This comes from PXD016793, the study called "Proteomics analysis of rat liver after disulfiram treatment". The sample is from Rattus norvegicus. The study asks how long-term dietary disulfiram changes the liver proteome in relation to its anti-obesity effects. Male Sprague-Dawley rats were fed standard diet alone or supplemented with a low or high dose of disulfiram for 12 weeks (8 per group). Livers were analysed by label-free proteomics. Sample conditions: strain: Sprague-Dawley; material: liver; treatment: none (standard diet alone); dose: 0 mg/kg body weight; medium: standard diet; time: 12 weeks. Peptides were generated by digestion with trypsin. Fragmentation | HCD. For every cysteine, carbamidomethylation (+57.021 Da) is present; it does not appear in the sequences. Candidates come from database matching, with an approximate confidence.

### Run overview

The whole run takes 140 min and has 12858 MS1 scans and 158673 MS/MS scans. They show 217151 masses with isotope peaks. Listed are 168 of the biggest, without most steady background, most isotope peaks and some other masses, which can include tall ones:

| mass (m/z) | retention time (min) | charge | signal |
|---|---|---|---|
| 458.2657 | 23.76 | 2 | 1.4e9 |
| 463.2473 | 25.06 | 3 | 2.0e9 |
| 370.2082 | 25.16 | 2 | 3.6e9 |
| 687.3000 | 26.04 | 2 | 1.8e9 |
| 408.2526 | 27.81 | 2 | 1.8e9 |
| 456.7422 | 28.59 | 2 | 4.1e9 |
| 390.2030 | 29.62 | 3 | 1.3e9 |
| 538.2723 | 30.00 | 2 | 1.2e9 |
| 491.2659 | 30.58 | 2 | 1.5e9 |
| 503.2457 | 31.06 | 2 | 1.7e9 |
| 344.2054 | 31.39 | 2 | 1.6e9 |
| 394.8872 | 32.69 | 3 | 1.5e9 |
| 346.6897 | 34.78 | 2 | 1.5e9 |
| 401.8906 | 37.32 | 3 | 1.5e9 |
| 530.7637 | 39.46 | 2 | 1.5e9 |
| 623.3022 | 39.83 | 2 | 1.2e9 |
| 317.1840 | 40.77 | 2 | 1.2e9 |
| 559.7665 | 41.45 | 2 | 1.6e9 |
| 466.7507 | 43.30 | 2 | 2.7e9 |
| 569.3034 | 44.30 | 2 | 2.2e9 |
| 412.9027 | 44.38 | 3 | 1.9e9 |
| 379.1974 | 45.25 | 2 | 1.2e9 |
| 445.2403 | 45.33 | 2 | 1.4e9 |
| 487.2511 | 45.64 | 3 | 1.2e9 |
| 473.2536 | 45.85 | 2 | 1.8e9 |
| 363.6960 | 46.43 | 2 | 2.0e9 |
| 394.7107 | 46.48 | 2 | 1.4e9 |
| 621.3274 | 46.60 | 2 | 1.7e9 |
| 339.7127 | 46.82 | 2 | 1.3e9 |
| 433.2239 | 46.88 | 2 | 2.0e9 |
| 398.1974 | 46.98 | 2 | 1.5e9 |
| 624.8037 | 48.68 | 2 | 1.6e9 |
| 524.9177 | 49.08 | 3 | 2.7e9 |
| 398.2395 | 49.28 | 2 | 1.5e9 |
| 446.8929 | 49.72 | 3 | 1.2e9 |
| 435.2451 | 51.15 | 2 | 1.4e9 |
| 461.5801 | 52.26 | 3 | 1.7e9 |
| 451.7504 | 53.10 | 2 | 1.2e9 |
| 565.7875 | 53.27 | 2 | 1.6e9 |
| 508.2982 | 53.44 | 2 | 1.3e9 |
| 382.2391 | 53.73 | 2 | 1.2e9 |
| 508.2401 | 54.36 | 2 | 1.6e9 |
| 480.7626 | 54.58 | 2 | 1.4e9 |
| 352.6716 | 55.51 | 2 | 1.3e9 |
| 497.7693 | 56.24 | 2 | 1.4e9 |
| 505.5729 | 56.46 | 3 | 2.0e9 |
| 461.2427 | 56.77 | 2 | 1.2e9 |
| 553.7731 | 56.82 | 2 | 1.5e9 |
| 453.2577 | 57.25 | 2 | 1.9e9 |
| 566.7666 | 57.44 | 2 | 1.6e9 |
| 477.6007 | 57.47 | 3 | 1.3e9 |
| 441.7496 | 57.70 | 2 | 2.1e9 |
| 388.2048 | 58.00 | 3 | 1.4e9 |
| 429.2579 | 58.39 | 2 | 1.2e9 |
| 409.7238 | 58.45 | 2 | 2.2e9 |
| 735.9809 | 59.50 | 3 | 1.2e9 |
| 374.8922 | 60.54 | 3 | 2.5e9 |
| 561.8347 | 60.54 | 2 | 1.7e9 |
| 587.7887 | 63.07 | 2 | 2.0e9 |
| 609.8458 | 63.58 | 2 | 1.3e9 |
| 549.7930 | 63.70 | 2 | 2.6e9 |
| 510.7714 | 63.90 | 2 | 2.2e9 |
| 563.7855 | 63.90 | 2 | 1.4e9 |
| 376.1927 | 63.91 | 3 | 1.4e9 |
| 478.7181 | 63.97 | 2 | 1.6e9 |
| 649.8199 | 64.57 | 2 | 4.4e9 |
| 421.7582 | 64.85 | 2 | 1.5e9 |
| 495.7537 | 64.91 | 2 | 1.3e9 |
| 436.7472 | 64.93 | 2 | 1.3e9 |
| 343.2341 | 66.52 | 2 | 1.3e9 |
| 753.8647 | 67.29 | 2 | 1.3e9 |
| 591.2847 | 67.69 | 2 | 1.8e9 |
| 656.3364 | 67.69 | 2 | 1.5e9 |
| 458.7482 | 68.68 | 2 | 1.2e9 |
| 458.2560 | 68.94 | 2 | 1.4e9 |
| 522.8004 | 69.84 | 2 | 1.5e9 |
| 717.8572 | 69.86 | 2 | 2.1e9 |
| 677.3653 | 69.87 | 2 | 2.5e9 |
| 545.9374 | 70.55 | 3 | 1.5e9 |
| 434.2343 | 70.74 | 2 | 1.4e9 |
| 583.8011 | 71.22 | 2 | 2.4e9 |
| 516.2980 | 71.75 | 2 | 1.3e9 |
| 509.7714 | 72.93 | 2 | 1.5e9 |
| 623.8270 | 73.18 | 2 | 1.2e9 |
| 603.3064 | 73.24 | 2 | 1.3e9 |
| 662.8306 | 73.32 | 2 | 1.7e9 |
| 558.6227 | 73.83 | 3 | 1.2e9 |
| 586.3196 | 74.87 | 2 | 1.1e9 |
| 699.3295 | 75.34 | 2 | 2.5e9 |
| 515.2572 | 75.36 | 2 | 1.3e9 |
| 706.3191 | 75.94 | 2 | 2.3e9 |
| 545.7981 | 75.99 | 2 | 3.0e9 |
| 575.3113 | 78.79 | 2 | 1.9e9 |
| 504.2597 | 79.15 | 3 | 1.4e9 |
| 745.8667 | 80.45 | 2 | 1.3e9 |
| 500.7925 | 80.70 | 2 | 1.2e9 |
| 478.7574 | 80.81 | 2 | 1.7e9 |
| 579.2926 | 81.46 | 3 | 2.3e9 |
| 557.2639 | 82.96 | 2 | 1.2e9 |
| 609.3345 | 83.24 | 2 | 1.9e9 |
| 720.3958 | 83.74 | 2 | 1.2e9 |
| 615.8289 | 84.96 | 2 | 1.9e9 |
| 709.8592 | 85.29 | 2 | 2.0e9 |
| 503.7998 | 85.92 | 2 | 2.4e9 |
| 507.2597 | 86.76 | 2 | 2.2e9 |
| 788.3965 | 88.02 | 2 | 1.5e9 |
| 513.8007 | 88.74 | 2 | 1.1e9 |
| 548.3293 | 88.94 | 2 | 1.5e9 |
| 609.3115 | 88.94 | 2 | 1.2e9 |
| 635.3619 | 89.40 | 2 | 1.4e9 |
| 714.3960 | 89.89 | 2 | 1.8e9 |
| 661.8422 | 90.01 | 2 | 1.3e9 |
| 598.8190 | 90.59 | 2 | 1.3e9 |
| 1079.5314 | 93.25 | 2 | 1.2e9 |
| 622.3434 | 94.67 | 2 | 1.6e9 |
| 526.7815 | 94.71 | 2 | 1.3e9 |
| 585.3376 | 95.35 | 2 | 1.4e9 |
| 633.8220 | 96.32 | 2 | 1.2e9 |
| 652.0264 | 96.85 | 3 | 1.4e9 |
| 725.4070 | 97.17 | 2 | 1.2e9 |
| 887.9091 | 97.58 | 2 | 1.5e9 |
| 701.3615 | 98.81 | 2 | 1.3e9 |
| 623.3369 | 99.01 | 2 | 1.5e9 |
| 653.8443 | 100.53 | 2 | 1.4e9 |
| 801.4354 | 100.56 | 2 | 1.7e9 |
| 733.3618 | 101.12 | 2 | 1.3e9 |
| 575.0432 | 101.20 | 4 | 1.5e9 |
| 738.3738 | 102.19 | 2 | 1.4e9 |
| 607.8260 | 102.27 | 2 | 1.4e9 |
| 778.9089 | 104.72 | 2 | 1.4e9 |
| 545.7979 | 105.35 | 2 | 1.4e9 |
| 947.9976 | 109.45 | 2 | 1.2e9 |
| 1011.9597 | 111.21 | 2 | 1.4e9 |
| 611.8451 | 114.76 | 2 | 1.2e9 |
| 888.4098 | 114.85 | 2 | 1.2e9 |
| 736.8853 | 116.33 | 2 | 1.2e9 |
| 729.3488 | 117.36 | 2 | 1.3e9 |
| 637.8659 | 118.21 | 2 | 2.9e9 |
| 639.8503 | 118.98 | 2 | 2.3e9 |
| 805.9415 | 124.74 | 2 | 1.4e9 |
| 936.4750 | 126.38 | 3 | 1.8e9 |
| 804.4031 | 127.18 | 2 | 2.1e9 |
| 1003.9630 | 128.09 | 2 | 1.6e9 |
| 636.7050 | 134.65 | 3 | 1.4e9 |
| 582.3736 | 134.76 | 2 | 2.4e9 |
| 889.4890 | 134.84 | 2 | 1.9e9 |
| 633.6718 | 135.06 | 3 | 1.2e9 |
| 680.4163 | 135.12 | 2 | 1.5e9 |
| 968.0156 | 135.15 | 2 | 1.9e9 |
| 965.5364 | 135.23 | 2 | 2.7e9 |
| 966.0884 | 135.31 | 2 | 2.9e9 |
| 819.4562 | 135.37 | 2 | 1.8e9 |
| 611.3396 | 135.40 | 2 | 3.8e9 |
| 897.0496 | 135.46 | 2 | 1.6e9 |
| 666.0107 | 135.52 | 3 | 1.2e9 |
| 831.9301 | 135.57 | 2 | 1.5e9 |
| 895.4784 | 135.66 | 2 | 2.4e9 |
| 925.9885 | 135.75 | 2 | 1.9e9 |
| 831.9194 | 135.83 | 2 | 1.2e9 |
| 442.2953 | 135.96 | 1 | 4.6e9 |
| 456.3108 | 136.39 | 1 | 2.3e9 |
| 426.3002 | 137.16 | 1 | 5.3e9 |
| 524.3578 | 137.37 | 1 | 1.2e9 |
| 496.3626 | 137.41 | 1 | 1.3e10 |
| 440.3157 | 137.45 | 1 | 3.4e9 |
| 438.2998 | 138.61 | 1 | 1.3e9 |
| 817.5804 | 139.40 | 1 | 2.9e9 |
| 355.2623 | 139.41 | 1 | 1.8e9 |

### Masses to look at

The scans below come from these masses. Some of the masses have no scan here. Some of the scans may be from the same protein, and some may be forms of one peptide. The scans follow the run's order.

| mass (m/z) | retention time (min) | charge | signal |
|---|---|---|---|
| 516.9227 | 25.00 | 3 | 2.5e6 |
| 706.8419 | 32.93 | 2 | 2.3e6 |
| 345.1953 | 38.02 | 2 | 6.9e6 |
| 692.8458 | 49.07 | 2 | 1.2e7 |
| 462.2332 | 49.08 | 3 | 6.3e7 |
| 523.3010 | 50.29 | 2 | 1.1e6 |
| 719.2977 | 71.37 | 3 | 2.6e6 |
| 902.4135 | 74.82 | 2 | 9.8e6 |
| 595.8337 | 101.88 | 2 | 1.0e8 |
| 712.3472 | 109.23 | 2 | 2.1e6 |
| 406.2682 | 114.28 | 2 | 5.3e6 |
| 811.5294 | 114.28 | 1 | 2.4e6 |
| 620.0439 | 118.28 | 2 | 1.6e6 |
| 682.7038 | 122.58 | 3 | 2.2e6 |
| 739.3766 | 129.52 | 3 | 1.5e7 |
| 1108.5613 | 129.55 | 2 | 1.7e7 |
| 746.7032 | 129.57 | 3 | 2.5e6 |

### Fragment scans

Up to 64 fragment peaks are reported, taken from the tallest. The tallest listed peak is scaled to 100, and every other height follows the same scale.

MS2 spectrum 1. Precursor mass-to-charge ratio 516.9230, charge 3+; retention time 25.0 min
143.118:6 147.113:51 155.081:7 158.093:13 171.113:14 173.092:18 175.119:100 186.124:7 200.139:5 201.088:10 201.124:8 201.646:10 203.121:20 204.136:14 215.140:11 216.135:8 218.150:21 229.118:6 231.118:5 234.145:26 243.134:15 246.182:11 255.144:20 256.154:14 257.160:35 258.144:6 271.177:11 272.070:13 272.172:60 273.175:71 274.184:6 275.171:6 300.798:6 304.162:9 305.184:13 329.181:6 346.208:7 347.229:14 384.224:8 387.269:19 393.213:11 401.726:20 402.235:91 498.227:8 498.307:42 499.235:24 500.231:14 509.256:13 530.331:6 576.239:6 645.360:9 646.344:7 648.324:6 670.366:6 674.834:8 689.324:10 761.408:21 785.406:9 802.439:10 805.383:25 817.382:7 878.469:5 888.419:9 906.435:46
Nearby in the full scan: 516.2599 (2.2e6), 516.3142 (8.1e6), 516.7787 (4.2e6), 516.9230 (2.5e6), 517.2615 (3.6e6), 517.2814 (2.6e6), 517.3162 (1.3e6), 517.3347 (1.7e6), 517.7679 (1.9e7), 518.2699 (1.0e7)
Candidate sequences: {"AEGGPSTAAHSAHTVR": 0.55}
From: Deubiquitinating protein VCPIP1 (Vcpip1, Q8CF97), if the peptide is right
Explained peaks: y1-NH3 = 158.093, a2 = 173.092, y1 = 175.119, b2 = 201.088, y2-NH3 = 257.160, y2 = 274.184, y6 = 670.366, y14 2+ = 674.834, y8 = 878.469

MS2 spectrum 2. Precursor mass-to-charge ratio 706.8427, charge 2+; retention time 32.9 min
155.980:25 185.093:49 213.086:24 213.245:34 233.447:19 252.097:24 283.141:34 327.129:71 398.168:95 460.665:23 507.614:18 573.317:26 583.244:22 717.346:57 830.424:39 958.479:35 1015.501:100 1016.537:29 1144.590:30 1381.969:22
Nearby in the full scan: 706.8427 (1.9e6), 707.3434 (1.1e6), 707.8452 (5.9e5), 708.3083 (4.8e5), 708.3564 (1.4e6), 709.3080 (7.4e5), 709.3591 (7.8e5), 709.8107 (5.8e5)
Candidate sequences: {"DPGGAGGAITASSHSK": 0.90}
From: Family with sequence similarity 83, member H (Fam83h, A0A0G2K8J4)
Explained peaks: a2 = 185.093, b2 = 213.086, b3-H2O = 252.097, b4 = 327.129, b5 = 398.168, b8 = 583.244, y7 = 717.346, y8 = 830.424, y10 = 958.479, y11 = 1015.501

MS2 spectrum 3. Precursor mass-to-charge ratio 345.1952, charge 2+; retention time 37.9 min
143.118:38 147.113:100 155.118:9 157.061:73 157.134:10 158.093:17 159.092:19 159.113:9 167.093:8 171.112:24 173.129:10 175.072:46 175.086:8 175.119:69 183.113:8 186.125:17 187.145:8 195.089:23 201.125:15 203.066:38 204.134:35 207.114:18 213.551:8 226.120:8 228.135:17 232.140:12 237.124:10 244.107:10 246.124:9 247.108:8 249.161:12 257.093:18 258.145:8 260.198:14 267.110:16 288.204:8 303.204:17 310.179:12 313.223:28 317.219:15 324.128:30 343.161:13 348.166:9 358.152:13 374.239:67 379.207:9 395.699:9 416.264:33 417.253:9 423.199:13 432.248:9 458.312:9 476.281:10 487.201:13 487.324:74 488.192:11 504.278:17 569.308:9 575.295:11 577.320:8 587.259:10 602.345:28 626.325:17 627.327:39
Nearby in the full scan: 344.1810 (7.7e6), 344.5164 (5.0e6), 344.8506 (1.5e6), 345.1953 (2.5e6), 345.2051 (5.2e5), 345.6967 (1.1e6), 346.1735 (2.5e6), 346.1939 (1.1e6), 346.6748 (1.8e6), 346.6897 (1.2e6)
Candidate sequences: {"SDLGGIK": 0.99}
From: Cathepsin D (Ctsd, P24268)
Explained peaks: y1 = 147.113, a2 = 175.072, b2 = 203.066, int. LGG = 228.135, y2 = 260.198, y3 = 317.219, int. DLGG = 343.161, y4 = 374.239, y5 = 487.324, y6 = 602.345

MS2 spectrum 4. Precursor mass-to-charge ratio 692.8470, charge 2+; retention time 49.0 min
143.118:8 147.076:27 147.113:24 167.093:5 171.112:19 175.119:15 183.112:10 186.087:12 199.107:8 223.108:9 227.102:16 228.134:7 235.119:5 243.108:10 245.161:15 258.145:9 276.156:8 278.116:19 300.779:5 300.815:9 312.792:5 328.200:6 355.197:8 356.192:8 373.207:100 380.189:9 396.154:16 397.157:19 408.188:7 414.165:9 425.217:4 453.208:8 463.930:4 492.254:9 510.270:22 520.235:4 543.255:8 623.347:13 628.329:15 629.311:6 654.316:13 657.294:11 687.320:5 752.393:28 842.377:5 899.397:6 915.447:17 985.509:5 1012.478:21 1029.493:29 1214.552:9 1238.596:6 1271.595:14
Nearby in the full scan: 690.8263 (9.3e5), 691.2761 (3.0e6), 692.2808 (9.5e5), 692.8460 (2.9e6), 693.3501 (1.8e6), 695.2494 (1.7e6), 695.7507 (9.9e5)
Candidate sequences: {"LGGQNYELHPEK": 0.99}
From: Cathepsin D (Ctsd, P24268)
Explained peaks: a2 = 143.118, y1 = 147.113, b2 = 171.112, int. GQ = 186.087, int. PE-CO = 199.107, int. PE = 227.102, b3 = 228.134, int. HP = 235.119, int. QN = 243.108, y2-H2O = 258.145, y2 = 276.156, int. NY = 278.116, a4 = 328.200, y3-H2O = 355.197, b4 = 356.192, y3 = 373.207, int. ELH = 380.189, b5-NH3 = 453.208, y4-H2O = 492.254, y4 = 510.270, int. YELH = 543.255, y5 = 623.347, y6 = 752.393, y7 = 915.447, b9 = 1012.478, y8 = 1029.493, b11 = 1238.596, y11 = 1271.595

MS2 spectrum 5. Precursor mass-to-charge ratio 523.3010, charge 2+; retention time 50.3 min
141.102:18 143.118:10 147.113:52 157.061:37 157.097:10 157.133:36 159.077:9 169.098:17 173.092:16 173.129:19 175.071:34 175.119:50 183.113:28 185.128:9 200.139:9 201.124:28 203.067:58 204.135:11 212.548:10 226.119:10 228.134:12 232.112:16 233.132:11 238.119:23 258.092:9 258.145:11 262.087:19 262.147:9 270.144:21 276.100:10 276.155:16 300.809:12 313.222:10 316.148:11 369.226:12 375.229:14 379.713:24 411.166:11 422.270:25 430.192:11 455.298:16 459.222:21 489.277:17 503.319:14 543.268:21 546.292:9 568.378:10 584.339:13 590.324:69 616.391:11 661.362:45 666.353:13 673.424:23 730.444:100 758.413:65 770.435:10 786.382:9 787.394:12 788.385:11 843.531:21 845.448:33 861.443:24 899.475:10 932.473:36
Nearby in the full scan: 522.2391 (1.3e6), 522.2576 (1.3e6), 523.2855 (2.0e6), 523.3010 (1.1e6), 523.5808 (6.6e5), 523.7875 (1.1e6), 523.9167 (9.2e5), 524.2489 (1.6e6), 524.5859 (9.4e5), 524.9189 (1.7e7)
Relative to scan 3, the neutral mass is about 356.21 Da heavier. The peaks in common include scan 3's b2 and y1. Moved by the same mass: that scan's y3 to 673.424 (y6 here), y4 to 730.444 (y7 here), y5 to 843.531 (y8 here).
Candidate sequences: {"SDLGGIKVEK": 0.90}
From: Cathepsin D (Ctsd, P24268)
Explained peaks: y1 = 147.113, a2 = 175.071, b2 = 203.067, int. LGG = 228.134, y2-H2O = 258.145, y2 = 276.155, b3 = 316.148, y3 = 375.229, y8 2+ = 422.270, b5 = 430.192, y4 = 503.319, b6 = 543.268, y5 = 616.391, y6 = 673.424, y7 = 730.444, b8 = 770.435, y8 = 843.531, b9 = 899.475
Probably mixed in: LSSPATLNSR/2 at m/z 523.28, with y1 = 175.119, b2 = 201.124, y4 = 489.277, y5 = 590.324, y6 = 661.362, y7 = 758.413, y8 = 845.448, y9 = 932.473

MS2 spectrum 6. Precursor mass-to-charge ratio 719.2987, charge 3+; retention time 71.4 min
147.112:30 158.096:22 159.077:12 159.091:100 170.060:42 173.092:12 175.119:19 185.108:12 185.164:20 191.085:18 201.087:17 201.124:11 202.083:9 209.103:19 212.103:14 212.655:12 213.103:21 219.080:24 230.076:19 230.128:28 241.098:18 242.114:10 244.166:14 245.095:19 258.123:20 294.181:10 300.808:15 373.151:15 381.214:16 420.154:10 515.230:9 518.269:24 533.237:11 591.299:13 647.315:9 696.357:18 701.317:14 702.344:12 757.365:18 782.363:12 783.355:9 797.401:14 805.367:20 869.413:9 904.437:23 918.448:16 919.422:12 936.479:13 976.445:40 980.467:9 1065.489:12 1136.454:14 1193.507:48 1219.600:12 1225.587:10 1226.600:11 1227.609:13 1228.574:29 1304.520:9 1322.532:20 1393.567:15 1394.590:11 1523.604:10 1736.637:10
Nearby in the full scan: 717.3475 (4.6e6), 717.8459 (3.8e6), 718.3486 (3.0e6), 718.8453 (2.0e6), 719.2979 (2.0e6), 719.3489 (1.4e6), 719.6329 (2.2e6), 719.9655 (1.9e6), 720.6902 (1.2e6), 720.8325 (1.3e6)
Candidate sequences: {"WADNFEAEGCGGSQEHSFK": 0.99}
From: Solute carrier family 35 member F6 (Slc35f6, Q5RKH7)
Explained peaks: y1 = 147.112, W immonium = 159.091, int. GGS = 202.083, a2 = 230.128, b2 = 258.123, y2 = 294.181, b3 = 373.151, y3 = 381.214, y4 = 518.269, y5 = 647.315, y6-H2O = 757.365, y8 = 919.422, y9 = 976.445, y11 = 1193.507, y12-H2O = 1304.520, y12 = 1322.532, y13 = 1393.567

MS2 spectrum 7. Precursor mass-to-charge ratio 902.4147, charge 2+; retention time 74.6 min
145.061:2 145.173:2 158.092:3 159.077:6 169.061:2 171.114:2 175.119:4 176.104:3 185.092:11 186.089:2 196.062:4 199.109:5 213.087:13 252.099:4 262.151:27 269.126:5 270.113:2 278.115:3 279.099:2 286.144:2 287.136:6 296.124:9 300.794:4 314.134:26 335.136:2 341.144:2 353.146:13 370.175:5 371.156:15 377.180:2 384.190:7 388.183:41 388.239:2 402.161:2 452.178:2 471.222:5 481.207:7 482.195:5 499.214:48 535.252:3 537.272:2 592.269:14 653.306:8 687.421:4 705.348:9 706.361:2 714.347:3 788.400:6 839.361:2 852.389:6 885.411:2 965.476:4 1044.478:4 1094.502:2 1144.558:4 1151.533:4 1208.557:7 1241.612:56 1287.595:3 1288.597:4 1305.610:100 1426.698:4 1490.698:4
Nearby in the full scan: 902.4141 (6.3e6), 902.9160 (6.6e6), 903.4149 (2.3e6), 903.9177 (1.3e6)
Candidate sequences: {"DPTGQPGGELM[Oxidation]LGGTDSR": 0.99}
From: Cathepsin D (Ctsd, P24268)
Explained peaks: y1-NH3 = 158.092, int. TG = 159.077, int. LG = 171.114, y1 = 175.119, a2 = 185.092, int. GQ = 186.089, int. PT = 199.109, b2 = 213.087, y2 = 262.151, int. TGQ-H2O = 269.126, int. TGQ = 287.136, b3-H2O = 296.124, b3 = 314.134, int. PGGE = 341.144, b4-H2O = 353.146, b4 = 371.156, y3 = 377.180, int. PTGQ = 384.190, a5 = 471.222, b5-H2O = 481.207, b5 = 499.214, y5 = 535.252, y6 = 592.269, y13 2+ = 653.306, y7 = 705.348, b9 = 839.361, y8 = 852.389, y9 = 965.476, y12-CH4SO = 1144.558, y11 = 1151.533, y12 = 1208.557, y13-CH4SO = 1241.612, y13-H2O = 1287.595, y13-H2O isotope = 1288.597, y13 = 1305.610, y15-CH4SO = 1426.698, y15 = 1490.698

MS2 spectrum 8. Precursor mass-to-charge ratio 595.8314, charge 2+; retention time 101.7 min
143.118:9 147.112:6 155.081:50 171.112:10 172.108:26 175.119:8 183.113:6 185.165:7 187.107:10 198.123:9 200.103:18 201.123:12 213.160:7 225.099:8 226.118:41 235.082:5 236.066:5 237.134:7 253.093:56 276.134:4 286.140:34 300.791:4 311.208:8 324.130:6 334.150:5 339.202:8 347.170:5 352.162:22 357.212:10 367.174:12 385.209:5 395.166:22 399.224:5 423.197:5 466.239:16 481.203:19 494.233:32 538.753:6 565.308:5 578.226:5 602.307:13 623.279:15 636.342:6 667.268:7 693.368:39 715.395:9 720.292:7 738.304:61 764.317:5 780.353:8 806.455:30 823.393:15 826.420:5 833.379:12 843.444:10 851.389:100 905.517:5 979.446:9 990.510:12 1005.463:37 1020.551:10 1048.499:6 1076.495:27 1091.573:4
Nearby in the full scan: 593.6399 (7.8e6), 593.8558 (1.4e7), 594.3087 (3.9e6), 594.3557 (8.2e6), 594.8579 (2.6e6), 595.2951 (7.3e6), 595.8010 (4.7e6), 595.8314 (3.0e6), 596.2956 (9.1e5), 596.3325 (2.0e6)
Candidate sequences: {"VADVLGAAFATR": 0.99}
From: Deubiquitinating protein VCPIP1 (Vcpip1, Q8CF97)
Explained peaks: a2 = 143.118, b2 = 171.112, y1 = 175.119, b3 = 286.140, a4 = 357.212, b4 = 385.209, y5 = 565.308, y6 = 636.342, y7 = 693.368, y8 = 806.455, y9 = 905.517, y10 = 1020.551, y11 = 1091.573

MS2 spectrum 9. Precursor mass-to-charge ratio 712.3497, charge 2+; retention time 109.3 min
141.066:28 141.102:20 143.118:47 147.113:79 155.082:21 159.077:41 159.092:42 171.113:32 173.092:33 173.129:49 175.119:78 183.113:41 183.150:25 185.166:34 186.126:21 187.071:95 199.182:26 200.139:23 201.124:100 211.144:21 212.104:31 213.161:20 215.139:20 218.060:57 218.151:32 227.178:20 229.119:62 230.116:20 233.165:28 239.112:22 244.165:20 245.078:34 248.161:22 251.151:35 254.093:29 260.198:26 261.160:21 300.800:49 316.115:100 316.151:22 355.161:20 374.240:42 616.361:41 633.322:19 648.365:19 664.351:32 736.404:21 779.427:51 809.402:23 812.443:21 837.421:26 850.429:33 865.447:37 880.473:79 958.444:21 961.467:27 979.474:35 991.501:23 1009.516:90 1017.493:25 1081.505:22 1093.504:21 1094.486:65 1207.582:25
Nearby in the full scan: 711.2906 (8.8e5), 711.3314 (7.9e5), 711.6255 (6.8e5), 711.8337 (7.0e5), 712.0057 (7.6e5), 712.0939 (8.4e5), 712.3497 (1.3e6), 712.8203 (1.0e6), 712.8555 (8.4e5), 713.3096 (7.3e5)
Candidate sequences: {"ADEVETYLENLK": 0.99}
From: Transmembrane protein 87A (Predicted) (Tmem87a, A6HPI7)
Explained peaks: y1 = 147.113, a2 = 159.077, b2 = 187.071, y2 = 260.198, b3 = 316.115, y3 = 374.240, y5 = 616.361, y6 = 779.427, y7 = 880.473, y8-H2O = 991.501, y8 = 1009.516

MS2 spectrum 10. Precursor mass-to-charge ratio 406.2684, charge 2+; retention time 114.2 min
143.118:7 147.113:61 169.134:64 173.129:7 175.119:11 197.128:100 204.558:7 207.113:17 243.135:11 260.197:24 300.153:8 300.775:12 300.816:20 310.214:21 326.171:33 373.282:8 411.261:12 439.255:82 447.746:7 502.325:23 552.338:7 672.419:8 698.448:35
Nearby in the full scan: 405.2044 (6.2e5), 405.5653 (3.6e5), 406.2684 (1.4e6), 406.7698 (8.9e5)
Candidate sequences: {"IT[Dehydrated]IEILK": 0.90}
From: Deubiquitinating protein VCPIP1 (Vcpip1, Q8CF97)
Explained peaks: y1 = 147.113, a2 = 169.134, b2 = 197.128, int. IE = 243.135, y2 = 260.197, b3 = 310.214, int. T[Dehydrated]IE = 326.171, y3 = 373.282, a4 = 411.261, b4 = 439.255, y4 = 502.325, b5 = 552.338, y6 = 698.448

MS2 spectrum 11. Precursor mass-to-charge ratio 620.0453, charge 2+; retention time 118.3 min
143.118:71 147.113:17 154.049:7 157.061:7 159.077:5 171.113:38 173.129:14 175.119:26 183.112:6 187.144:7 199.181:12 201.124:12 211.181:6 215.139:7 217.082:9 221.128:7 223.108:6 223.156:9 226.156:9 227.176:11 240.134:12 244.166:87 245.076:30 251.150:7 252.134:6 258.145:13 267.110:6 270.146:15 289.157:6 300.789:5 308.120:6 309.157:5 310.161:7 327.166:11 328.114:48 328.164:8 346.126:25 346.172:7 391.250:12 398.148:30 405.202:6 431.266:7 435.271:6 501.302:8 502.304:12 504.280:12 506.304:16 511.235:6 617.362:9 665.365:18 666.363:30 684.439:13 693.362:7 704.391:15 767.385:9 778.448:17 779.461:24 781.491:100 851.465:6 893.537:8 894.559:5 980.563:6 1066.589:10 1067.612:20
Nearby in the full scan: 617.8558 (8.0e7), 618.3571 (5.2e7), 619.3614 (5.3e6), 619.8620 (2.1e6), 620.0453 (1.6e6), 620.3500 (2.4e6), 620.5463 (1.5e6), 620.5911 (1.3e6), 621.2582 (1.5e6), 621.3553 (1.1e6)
Candidate sequences: no reliable match

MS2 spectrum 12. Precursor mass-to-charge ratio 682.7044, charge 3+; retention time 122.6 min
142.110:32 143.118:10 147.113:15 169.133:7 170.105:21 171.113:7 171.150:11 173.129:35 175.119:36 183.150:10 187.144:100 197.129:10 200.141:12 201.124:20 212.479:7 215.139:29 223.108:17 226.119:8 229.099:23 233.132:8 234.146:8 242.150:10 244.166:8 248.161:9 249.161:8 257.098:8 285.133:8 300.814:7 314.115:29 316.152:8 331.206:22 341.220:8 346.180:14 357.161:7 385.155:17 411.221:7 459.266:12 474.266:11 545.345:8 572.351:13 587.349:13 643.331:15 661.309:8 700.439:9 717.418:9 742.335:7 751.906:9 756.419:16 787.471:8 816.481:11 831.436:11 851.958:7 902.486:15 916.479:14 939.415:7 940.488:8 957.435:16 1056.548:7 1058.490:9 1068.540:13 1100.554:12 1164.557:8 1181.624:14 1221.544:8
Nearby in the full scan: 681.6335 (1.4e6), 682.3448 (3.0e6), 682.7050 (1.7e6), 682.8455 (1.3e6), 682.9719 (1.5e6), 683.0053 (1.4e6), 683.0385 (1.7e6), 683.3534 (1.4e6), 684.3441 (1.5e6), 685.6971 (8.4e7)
Candidate sequences: {"TLESLLAHLQEEHGLTVR": 0.90}
From: Ubiquitin-like modifier activating enzyme 7 (Uba7, A0A8I6G652)
Explained peaks: y1 = 175.119, a2 = 187.144, b2-H2O = 197.129, b2 = 215.139, y5 = 545.345, y13 2+ = 751.906, y15 2+ = 851.958, y16 2+ = 916.479, y8 = 940.488, y9 = 1068.540, y10 = 1181.624

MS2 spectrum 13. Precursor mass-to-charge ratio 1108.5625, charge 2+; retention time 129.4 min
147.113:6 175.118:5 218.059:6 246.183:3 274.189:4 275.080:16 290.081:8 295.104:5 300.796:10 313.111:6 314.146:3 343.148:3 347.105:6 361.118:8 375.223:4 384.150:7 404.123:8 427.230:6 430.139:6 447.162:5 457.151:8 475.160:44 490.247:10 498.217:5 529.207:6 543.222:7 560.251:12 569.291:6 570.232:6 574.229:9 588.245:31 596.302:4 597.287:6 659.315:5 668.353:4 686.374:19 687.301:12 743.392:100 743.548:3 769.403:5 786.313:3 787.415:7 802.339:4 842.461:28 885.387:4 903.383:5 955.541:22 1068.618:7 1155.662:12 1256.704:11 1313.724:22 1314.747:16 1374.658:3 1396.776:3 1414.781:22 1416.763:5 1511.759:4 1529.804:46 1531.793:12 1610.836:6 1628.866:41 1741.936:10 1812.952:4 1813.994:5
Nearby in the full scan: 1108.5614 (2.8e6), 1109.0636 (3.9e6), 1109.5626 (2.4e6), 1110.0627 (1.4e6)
Candidate sequences: {"GGCEAIVDTGTSLLVGPVDEVK": 0.99}
From: Cathepsin D (Ctsd, P24268)
Explained peaks: y1 = 147.113, int. GC = 218.059, y2 = 246.183, b3 = 275.080, int. CE = 290.081, int. CEA = 361.118, y3 = 375.223, b4 = 404.123, a5 = 447.162, b5-H2O = 457.151, b5 = 475.160, y4 = 490.247, a6 = 560.251, b6-H2O = 570.232, b6 = 588.245, a7 = 659.315, y6-H2O = 668.353, y6 = 686.374, b7 = 687.301, y7 = 743.392, b8 = 802.339, y8 = 842.461, b9-H2O = 885.387, b9 = 903.383, y9 = 955.541, y10 = 1068.618, y11 = 1155.662, y12 = 1256.704, y13 = 1313.724, b14 = 1374.658, y14-H2O = 1396.776, y14 = 1414.781, y15 = 1529.804, y16-H2O = 1610.836, y16 = 1628.866, y17 = 1741.936

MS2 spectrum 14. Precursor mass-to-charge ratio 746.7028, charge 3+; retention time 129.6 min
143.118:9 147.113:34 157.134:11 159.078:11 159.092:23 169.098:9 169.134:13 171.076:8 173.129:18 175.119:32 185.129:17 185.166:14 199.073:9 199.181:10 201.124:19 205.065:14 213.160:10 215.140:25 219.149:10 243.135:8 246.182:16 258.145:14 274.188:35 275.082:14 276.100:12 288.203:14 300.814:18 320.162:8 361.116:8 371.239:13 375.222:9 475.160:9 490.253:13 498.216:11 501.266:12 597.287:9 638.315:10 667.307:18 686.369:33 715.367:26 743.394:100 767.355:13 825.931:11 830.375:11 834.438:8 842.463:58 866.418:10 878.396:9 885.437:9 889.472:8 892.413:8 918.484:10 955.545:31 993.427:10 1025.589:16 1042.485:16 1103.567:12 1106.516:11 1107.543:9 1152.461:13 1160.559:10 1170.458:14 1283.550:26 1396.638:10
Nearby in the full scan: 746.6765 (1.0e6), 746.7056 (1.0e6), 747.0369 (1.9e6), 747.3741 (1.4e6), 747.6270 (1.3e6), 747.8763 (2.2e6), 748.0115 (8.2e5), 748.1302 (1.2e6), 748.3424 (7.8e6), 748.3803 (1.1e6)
Against scan 13, this peptide measures about 21.98 Da heavier. The peaks in common include scan 13's y1, y2, y3, y4, y6, y7, y8 and y9. Shifted by that mass: that scan's b14 to 1396.638.
Candidate sequences: {"GGCEAIVDTGTSLLVGPVDEVK + a sodium ion in place of a proton (+21.982 Da) (site open)": 0.90}
From: Cathepsin D (Ctsd, P24268)
Explained peaks: y1 = 147.113, y2 = 246.182, b3 = 275.082, int. CEA = 361.116, y3 = 375.222, b5 = 475.160, y4 = 490.253, y6 = 686.369, y7 = 743.394, y16 2+ = 825.931, y8 = 842.463, y9 = 955.545, b12-H2O = 1152.461, b12 = 1170.458, b13 = 1283.550, b14 = 1396.638

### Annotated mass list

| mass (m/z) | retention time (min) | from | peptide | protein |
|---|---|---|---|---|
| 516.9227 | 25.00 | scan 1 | AEGGPSTAAHSAHTVR (uncertain) | Vcpip1, if the peptide is right |
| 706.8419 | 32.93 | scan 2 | DPGGAGGAITASSHSK | Fam83h |
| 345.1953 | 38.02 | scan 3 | SDLGGIK | Ctsd |
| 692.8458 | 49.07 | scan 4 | LGGQNYELHPEK | Ctsd |
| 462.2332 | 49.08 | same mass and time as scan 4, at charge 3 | LGGQNYELHPEK | Ctsd |
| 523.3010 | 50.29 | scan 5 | SDLGGIKVEK | Ctsd |
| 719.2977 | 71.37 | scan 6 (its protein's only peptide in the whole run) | WADNFEAEGCGGSQEHSFK | Slc35f6 (rests on one peptide) |
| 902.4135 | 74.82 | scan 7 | DPTGQPGGELM[Oxidation]LGGTDSR | Ctsd |
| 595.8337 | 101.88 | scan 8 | VADVLGAAFATR | Vcpip1 |
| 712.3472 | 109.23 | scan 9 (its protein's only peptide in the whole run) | ADEVETYLENLK | Tmem87a (rests on one peptide) |
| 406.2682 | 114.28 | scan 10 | IT[Dehydrated]IEILK | Vcpip1 |
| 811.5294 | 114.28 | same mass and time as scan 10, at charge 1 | IT[Dehydrated]IEILK | Vcpip1 |
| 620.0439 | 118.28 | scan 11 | unassigned | - |
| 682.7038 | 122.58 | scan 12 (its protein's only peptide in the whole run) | TLESLLAHLQEEHGLTVR | Uba7 (rests on one peptide) |
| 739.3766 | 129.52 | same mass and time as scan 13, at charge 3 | GGCEAIVDTGTSLLVGPVDEVK | Ctsd |
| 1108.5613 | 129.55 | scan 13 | GGCEAIVDTGTSLLVGPVDEVK | Ctsd |
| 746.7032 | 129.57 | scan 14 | GGCEAIVDTGTSLLVGPVDEVK and a sodium ion in place of a proton (+21.982 Da), position not fixed by the fragments | Ctsd |

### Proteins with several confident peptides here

- Scans 3, 4, 5, 7, 13 and 14: 5 peptides of Cathepsin D (Ctsd, P24268). These scans cover residues 162-171, 231-248, 283-304 and 337-348 of its 407 residues.
- Scans 8 and 10: 2 peptides of Deubiquitinating protein VCPIP1 (Vcpip1, Q8CF97). These scans cover residues 845-851 and 1178-1189 of its 1221 residues. Scan 1 may belong here too.